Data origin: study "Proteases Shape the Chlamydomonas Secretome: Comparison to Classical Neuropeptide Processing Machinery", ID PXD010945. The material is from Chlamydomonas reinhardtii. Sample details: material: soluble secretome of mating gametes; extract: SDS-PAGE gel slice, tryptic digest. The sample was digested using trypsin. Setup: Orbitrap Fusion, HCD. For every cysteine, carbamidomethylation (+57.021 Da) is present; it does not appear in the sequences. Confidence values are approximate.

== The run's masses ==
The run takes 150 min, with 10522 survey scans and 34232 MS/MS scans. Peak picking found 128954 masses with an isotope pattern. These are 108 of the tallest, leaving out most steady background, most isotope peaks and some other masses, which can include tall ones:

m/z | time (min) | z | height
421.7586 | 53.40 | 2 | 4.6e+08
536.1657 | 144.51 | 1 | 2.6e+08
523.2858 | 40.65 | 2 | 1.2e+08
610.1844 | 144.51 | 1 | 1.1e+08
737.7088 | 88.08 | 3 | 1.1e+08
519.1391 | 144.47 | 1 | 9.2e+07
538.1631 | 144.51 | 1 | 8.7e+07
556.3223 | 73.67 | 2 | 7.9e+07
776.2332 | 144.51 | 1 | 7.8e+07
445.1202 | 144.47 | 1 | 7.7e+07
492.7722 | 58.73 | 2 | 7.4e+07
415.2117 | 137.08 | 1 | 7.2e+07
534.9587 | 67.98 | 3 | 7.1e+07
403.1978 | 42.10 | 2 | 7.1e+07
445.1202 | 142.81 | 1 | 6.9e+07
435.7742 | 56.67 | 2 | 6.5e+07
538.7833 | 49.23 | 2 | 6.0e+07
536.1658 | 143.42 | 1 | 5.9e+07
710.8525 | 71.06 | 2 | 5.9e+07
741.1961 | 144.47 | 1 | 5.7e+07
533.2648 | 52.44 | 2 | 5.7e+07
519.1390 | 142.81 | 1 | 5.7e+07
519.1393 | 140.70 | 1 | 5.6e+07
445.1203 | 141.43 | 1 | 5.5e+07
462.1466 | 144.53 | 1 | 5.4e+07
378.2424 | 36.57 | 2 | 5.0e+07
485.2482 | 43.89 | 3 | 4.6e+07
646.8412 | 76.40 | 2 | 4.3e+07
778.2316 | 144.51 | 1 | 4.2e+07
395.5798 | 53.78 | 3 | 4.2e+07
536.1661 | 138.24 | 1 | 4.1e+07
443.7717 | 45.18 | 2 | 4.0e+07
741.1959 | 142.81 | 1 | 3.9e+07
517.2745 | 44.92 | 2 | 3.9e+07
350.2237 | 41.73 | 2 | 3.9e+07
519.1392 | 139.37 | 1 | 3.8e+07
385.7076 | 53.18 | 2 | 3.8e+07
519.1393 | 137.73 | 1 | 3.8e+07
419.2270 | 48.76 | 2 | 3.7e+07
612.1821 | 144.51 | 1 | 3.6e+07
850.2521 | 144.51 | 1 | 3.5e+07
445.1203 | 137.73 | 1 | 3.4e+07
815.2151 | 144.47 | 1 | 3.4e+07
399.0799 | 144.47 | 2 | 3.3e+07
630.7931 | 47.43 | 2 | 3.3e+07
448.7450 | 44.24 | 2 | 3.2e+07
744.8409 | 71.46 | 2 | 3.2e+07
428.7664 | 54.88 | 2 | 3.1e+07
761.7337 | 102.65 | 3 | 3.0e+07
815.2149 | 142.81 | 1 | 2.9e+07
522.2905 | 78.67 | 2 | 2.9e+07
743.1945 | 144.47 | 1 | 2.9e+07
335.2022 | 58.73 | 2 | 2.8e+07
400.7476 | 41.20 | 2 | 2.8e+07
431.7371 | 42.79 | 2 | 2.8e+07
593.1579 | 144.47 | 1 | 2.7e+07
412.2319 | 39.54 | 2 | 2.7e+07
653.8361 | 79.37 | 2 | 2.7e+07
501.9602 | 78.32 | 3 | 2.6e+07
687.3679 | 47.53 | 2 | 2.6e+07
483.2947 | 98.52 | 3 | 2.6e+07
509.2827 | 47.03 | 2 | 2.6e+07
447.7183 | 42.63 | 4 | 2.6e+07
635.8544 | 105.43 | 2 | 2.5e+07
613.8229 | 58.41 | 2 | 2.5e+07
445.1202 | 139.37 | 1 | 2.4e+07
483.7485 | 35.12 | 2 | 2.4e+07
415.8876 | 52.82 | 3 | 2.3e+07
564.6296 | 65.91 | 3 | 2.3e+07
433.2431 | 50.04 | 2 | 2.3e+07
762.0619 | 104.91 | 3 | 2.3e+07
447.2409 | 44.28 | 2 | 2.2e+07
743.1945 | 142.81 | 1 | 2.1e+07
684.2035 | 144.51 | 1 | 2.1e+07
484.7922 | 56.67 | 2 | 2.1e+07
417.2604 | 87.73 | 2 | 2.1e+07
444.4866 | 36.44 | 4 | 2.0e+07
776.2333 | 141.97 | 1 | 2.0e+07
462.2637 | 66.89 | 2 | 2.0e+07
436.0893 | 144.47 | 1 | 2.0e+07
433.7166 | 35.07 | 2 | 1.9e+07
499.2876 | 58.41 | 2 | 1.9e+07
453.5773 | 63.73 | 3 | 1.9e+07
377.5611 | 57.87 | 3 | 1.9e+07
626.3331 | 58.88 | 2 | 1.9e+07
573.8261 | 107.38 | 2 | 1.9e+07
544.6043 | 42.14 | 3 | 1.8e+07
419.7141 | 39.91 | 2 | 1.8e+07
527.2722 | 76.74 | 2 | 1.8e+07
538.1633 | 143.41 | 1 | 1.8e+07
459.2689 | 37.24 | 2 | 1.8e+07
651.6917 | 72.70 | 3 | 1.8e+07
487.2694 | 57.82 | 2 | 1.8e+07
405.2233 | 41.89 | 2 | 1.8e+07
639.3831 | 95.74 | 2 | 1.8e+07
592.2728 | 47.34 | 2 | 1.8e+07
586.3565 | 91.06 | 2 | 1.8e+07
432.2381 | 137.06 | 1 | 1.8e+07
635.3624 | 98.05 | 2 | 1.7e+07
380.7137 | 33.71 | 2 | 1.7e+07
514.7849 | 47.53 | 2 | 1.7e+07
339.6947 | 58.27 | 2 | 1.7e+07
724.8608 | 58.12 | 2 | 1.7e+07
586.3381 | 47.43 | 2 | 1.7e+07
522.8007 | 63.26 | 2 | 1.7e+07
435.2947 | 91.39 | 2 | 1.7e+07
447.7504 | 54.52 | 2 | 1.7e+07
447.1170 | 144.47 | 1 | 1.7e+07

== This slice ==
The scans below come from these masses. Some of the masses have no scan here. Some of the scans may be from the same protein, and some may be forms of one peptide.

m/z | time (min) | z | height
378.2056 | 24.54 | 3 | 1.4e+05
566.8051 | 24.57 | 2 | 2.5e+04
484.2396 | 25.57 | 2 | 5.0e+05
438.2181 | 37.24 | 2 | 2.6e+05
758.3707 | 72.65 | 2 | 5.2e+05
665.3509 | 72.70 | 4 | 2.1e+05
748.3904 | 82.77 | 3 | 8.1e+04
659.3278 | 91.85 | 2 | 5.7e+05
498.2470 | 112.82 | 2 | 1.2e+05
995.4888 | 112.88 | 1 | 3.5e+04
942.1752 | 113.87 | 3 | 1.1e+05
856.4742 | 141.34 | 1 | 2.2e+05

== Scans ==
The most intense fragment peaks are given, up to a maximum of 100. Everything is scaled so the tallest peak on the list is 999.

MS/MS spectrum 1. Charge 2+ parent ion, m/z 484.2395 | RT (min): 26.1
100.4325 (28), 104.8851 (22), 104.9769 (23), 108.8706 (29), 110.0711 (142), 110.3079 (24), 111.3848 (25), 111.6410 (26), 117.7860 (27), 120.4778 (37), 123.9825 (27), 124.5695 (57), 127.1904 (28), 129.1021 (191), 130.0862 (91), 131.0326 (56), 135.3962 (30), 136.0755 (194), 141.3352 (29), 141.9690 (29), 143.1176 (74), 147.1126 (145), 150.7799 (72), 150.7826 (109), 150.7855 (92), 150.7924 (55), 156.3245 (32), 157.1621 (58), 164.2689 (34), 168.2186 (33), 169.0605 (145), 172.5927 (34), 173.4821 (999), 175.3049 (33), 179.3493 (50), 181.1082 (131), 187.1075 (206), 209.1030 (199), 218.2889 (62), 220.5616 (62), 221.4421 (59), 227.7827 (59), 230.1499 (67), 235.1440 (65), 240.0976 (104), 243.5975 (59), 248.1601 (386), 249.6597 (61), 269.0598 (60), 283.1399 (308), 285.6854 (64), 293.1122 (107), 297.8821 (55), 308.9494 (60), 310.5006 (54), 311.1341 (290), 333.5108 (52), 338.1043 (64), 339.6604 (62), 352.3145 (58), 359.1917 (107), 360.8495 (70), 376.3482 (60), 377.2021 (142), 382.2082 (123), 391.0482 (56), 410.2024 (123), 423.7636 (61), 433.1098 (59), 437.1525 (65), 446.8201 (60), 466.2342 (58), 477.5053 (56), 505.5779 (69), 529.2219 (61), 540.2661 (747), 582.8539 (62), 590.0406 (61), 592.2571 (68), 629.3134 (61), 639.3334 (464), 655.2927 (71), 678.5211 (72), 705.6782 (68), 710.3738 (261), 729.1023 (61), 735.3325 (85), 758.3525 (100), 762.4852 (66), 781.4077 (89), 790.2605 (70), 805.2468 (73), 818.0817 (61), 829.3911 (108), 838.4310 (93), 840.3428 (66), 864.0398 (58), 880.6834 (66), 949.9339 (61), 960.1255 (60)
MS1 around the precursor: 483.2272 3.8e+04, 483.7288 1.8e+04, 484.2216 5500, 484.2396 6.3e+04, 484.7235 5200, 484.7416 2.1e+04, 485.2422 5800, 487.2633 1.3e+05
Proposed peptide: EGAAVYETK 99%
Source protein: Radial spoke head protein 9 homolog (RSP9, Q27YU5)
Fragment assignments: y1-H2O 129.10, y1-NH3 130.09, immonium Y 136.08, y1 147.11, b2-H2O 169.06, y2-H2O 230.15, b3-H2O 240.10, y2 248.16, b4-H2O 311.13, y3-H2O 359.19, y3 377.20, b5-H2O 410.20, y4 540.27, y5 639.33, y6 710.37, y7 781.41, y8 838.43

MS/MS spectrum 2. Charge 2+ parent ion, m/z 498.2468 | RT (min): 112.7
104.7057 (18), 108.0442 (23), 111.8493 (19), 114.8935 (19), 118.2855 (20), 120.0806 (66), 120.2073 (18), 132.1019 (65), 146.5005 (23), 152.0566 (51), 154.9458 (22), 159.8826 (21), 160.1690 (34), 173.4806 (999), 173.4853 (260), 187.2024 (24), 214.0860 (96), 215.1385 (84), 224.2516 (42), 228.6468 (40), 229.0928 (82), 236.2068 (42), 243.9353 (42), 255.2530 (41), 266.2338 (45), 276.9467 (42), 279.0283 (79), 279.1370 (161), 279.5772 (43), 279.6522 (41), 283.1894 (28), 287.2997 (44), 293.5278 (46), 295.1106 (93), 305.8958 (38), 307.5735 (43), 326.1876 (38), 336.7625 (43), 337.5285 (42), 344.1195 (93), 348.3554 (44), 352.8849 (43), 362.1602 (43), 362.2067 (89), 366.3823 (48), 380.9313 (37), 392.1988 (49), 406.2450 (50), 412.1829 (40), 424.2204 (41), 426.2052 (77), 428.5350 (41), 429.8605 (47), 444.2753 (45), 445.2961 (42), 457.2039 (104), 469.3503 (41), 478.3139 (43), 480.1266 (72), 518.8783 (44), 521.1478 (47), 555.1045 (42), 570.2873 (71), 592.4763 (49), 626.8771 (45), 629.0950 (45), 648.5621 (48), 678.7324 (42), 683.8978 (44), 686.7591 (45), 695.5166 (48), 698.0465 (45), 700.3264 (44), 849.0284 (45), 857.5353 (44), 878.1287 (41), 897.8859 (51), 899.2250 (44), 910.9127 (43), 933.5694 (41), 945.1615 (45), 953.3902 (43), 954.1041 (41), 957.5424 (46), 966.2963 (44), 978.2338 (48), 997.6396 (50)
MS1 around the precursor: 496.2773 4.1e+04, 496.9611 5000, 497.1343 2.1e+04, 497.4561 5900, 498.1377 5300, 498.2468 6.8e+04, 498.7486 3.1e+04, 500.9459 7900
Proposed peptide: NNDLIFM(+15.99)L 90%
Source protein: Radial spoke head protein 9 homolog (RSP9, Q27YU5)
Fragment assignments: immonium F 120.08, y1 132.10, y2-CH4SO 215.14, b2 229.09, y2 279.14, b3 344.12, y3-CH4SO 362.21, y3 426.21, b4 457.20, b5 570.29, b6-NH3 700.33

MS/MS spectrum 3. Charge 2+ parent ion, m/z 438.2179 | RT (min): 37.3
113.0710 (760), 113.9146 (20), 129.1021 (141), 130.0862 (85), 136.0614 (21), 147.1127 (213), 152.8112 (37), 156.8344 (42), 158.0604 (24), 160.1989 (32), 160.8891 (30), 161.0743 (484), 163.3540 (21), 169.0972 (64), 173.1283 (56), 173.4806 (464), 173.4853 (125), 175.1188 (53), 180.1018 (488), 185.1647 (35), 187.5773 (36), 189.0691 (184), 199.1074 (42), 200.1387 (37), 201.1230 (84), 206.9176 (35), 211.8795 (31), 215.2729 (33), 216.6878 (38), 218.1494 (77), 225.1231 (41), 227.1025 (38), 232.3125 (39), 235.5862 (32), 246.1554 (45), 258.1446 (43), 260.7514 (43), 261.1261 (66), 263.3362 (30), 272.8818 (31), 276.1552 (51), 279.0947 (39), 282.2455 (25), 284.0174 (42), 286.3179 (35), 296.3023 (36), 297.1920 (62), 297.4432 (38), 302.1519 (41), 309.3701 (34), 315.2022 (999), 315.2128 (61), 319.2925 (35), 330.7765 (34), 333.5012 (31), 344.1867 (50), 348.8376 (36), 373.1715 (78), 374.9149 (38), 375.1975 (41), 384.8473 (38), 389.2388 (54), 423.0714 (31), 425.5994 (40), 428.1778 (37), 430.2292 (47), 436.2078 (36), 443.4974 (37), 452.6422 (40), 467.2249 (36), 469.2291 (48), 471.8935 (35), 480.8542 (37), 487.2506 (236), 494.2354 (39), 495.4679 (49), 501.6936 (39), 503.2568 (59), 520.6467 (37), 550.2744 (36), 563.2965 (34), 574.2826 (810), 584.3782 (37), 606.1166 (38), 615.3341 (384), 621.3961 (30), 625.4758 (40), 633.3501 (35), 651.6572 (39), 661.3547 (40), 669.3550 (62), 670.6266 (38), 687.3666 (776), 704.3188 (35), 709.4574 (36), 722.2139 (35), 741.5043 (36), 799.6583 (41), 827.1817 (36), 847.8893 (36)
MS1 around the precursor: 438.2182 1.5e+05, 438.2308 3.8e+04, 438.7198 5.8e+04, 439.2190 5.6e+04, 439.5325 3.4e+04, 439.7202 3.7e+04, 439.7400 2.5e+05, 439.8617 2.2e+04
Proposed peptide: GMLSGDPAK 99%
Source protein: Radial spoke head protein 9 homolog (RSP9, Q27YU5)
Fragment assignments: y1-H2O 129.10, y1-NH3 130.09, y1 147.11, a2 161.07, int. PA 169.10, b2 189.07, y2-H2O 200.14, y2-NH3 201.12, y2 218.15, int. LSG 258.14, y3-H2O 297.19, b3 302.15, y3 315.20, y7++ 344.19, int. LSGD 373.17, y4 430.23, y5 487.25, y6 574.28, y7-H2O 669.36, y7 687.37

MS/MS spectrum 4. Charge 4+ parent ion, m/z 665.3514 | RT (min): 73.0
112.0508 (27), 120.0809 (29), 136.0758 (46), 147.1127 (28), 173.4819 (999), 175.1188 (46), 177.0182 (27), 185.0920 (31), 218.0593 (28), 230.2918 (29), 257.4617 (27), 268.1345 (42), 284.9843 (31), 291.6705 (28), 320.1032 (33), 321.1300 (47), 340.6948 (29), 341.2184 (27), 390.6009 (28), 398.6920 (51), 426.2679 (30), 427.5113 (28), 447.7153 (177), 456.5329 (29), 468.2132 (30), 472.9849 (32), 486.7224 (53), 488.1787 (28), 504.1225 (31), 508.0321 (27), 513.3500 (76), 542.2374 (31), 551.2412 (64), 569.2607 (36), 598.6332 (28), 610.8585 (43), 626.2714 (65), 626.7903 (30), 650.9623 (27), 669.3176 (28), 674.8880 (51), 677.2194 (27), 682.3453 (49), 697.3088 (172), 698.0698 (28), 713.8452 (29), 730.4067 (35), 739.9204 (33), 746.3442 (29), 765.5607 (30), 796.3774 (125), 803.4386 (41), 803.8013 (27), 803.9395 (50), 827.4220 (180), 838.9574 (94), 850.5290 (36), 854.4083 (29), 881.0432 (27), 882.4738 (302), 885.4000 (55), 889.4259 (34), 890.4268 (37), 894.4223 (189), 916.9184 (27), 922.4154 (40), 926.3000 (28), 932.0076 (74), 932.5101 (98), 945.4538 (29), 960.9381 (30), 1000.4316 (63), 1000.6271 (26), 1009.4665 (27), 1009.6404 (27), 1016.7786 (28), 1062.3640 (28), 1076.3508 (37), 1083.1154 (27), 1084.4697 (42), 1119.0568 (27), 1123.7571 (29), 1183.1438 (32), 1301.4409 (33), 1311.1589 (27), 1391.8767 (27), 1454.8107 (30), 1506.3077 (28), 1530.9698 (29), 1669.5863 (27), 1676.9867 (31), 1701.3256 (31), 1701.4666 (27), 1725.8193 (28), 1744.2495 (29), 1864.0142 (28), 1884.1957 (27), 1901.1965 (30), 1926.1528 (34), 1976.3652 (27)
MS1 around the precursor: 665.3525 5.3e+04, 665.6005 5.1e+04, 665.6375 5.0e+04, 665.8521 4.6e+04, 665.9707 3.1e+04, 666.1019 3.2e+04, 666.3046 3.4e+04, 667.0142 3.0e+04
Proposed peptide: HLASCGAVVSAEQQAALDHSIPIKR 99%
Source protein: Radial spoke head protein 9 homolog (RSP9, Q27YU5)
Fragment assignments: y1 175.12, b8++ 398.69, y4 513.35, b5-H2O 551.24, y11++ 610.86, b6 626.27, a7 669.32, y12++ 674.89, b7 697.31, y13-NH3++ 730.41, b8 796.38, y14++ 803.44, y14++ 13C 803.94, y15++ 838.96, y7 850.53, y16++ 882.47, y17++ 932.01, y17++ 13C 932.51

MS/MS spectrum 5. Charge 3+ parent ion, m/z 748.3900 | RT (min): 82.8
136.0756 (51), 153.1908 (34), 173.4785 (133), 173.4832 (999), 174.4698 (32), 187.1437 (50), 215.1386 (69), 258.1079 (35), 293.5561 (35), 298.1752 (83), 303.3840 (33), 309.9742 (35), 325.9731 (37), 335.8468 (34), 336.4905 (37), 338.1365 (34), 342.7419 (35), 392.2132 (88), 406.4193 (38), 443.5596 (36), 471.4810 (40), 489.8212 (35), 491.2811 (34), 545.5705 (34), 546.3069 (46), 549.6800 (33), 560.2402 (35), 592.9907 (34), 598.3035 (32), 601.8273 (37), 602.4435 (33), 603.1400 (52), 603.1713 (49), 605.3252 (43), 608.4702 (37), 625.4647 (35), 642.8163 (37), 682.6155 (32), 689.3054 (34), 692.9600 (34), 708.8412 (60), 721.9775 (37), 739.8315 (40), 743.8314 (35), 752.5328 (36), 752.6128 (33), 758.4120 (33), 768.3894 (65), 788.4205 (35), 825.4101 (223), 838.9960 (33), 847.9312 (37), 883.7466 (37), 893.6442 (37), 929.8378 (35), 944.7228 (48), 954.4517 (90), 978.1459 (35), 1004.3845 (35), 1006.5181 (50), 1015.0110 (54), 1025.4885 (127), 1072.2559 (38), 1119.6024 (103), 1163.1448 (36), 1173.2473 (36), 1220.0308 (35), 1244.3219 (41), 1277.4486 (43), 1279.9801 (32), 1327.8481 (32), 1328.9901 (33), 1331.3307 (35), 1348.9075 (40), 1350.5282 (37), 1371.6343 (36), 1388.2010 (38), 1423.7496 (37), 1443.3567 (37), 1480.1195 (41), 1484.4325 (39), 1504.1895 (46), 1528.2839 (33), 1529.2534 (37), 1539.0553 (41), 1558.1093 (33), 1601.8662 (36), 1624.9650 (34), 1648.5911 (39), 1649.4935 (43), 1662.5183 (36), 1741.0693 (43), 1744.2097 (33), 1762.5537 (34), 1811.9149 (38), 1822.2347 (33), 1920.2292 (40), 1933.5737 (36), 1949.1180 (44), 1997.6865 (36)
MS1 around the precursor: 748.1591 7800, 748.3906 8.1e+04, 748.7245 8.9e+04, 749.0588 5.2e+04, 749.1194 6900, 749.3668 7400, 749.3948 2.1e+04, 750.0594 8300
Proposed peptide: LTTLNGKDYLVAEGYNVASSK 99%
Source protein: Radial spoke head protein 9 homolog (RSP9, Q27YU5)
Fragment assignments: immonium Y 136.08, a2 187.14, b2 215.14, int. AEG 258.11, b3-H2O 298.18, y4 392.21, y5 491.28, y6 605.33, y7 768.39, y8 825.41, y9 954.45, b9 1006.52, y19++ 1015.01, y10 1025.49, b10 1119.60

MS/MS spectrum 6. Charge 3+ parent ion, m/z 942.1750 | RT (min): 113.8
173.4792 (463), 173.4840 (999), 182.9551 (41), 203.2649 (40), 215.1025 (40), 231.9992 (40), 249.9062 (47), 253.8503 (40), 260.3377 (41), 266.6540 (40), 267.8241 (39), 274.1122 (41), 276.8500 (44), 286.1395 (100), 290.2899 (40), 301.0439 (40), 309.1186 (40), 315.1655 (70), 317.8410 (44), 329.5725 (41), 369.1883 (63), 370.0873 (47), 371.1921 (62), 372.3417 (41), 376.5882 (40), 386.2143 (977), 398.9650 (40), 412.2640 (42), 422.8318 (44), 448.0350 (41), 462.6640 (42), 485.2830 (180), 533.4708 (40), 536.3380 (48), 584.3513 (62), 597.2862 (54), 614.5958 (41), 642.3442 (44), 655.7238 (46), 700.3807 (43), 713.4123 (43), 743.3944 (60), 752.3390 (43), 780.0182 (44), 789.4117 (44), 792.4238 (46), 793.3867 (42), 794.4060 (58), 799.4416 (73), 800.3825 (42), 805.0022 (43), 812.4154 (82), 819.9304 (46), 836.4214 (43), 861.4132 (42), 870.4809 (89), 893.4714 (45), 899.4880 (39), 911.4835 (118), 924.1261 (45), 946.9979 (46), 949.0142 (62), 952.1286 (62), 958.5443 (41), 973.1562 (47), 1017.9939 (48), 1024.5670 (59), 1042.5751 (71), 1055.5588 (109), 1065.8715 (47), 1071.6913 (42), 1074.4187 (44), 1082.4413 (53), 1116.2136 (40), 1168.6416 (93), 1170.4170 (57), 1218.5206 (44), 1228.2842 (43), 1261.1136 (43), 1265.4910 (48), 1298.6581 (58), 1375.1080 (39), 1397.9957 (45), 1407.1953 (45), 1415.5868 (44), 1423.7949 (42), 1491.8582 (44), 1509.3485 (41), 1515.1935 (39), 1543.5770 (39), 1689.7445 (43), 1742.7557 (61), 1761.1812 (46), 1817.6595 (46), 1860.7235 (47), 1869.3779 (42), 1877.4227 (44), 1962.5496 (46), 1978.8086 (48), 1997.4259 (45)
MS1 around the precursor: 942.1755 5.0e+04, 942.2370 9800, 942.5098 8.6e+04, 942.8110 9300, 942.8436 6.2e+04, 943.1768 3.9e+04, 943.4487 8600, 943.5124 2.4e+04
Proposed peptide: VDAIATATSVIPTDSTILNAASQVVPNR 90%
Source protein: Radial spoke head protein 9 homolog (RSP9, Q27YU5)
Fragment assignments: b2 215.10, b3 286.14, int. SQV 315.17, y3-NH3 369.19, int. DAIA 371.19, y3 386.21, y4 485.28, y5 584.35, b7 642.34, b8 743.39, y7 799.44, b9-H2O 812.42, y8 870.48, b10-H2O 911.48, b11-H2O 1024.57, b11 1042.58, y10 1055.56, y11 1168.64

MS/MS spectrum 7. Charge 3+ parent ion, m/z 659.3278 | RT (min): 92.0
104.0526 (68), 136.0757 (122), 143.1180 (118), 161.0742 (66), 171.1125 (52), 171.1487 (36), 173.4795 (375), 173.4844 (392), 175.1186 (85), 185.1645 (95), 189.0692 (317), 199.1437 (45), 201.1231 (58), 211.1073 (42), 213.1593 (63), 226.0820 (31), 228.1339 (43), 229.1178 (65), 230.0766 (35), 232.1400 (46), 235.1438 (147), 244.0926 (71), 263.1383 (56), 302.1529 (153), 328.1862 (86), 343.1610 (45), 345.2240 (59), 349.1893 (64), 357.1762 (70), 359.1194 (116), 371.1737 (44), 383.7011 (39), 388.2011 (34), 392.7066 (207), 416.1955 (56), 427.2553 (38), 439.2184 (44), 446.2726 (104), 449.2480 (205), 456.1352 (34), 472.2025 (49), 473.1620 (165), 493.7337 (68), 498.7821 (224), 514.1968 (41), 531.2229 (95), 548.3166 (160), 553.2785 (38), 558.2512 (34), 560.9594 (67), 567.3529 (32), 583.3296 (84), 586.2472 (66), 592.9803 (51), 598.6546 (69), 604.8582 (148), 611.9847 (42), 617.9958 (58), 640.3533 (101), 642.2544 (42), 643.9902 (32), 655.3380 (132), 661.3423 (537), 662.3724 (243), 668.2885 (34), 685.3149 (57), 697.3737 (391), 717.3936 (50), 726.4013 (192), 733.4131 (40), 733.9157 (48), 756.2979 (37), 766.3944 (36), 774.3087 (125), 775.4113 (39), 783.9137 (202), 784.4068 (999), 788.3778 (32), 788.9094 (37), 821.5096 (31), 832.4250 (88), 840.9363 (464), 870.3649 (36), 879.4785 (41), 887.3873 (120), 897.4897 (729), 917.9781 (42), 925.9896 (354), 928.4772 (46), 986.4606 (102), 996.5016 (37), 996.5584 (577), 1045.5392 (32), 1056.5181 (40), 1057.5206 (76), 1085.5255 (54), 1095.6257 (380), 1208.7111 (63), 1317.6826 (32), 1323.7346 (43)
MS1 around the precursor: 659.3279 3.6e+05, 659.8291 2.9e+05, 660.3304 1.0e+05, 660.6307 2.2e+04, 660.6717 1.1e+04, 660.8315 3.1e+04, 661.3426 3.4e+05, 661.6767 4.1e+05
Proposed peptide: none found

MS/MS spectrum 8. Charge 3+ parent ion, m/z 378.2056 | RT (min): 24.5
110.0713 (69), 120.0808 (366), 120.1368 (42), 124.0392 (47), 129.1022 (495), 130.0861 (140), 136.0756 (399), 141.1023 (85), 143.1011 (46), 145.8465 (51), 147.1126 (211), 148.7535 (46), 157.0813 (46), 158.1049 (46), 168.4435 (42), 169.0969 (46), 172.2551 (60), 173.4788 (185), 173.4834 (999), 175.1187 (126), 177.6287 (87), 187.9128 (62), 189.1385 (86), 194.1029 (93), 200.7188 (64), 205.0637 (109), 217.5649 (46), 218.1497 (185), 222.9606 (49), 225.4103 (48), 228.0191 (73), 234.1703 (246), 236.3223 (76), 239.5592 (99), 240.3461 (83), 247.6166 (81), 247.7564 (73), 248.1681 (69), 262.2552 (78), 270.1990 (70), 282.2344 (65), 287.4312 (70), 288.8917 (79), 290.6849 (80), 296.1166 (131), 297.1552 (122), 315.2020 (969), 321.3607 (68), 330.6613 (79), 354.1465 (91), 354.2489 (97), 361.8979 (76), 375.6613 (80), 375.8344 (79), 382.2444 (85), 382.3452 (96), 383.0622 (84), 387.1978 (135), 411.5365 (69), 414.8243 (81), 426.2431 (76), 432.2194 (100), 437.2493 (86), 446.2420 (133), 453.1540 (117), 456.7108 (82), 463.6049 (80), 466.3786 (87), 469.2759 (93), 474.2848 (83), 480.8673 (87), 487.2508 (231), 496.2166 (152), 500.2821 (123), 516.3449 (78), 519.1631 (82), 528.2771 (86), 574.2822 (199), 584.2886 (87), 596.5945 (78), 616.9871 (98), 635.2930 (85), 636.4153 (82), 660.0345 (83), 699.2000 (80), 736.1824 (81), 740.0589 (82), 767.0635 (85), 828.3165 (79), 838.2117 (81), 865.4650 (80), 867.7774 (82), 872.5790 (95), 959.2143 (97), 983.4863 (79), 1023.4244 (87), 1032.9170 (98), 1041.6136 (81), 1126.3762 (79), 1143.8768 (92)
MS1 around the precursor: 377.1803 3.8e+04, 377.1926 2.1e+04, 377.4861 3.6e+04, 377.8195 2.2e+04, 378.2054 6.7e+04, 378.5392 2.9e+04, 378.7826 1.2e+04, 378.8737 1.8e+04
Relative to scan 3, the neutral mass is about 257.17 Da heavier. Shared peaks include that scan's y1, y2, y3, y5 and y6. Moved by the same mass: that scan's b2 to 446.24 (b4 here).
Proposed peptide: IKGM(+15.99)LSGDPAK 99%
Source protein: Radial spoke head protein 9 homolog (RSP9, Q27YU5)
Fragment assignments: y1-H2O 129.10, y1-NH3 130.09, b3-H2O++ 141.10, y1 147.11, y3++ 158.10, y2 218.15, y3 315.20, b4-CH4SO 382.24, b4 446.24, y5 487.25, y6 574.28

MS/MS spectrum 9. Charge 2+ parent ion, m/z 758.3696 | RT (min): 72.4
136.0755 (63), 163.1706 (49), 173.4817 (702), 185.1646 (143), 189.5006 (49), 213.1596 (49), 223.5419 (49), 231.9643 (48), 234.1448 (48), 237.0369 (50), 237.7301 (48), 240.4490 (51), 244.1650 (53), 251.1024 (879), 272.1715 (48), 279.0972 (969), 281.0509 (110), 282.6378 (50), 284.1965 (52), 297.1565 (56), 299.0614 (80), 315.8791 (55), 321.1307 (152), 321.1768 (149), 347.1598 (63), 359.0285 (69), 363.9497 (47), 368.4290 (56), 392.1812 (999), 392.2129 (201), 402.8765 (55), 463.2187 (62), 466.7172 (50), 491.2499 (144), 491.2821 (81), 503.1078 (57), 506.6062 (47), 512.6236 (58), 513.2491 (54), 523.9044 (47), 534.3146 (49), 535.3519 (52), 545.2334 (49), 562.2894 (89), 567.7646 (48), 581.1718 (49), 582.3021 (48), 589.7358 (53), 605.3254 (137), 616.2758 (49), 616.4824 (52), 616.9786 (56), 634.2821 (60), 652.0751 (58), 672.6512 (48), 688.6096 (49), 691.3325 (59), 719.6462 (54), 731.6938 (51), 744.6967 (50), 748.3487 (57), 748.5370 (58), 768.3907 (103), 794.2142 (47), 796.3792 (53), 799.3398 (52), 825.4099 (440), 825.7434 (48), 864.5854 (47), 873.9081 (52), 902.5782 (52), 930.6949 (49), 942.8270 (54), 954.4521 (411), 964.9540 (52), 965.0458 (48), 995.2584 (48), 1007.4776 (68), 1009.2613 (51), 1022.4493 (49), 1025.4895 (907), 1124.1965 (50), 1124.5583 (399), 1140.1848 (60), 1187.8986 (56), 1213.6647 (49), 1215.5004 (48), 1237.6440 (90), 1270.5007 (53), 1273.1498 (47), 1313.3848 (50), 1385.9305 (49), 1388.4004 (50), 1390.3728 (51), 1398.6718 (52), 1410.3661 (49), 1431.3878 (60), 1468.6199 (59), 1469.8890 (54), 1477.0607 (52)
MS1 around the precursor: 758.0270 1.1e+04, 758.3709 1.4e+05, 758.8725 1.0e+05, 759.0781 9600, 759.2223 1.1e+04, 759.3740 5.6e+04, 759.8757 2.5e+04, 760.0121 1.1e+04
Compared with scan 5, this peptide measures about 727.42 Da lighter. Shared peaks include scan 5's y4, y5, y6, y7, y8, y9 and y10. Shifted by that mass: scan 5's b9 to 279.10 (b2 here), b10 to 392.18 (b3 here).
Proposed peptide: DYLVAEGYNVASSK 99%
Source protein: Radial spoke head protein 9 homolog (RSP9, Q27YU5)
Fragment assignments: immonium Y 136.08, int. LV-CO 185.16, int. LV 213.16, y2 234.14, a2 251.10, b2 279.10, int. LVA 284.20, y3 321.18, b3 392.18, y4 392.21, b4 491.25, y5 491.28, y10++ 513.25, b5 562.29, y6 605.33, b6 691.33, b7 748.35, y7 768.39, y8 825.41, y9 954.45, y10-H2O 1007.48, y10 1025.49, y11 1124.56, y12 1237.64

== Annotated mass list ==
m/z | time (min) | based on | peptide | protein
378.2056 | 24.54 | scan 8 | IKGM(+15.99)LSGDPAK | RSP9
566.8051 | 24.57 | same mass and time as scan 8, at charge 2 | IKGM(+15.99)LSGDPAK | RSP9
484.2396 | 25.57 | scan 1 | EGAAVYETK | RSP9
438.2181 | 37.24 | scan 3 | GMLSGDPAK | RSP9
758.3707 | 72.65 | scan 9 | DYLVAEGYNVASSK | RSP9
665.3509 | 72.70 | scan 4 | HLASCGAVVSAEQQAALDHSIPIKR | RSP9
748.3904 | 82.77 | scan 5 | LTTLNGKDYLVAEGYNVASSK | RSP9
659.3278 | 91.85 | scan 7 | unknown | -
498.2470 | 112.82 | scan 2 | NNDLIFM(+15.99)L | RSP9
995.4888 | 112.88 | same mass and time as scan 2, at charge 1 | NNDLIFM(+15.99)L | RSP9
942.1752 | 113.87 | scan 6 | VDAIATATSVIPTDSTILNAASQVVPNR | RSP9
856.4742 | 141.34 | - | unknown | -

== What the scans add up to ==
- Scans 1, 2, 3, 4, 5, 6, 8 and 9: 8 peptides of Radial spoke head protein 9 homolog (RSP9, Q27YU5). These scans cover residues 14-38, 52-81, 108-118, 157-184 and 262-269 of its 269 residues.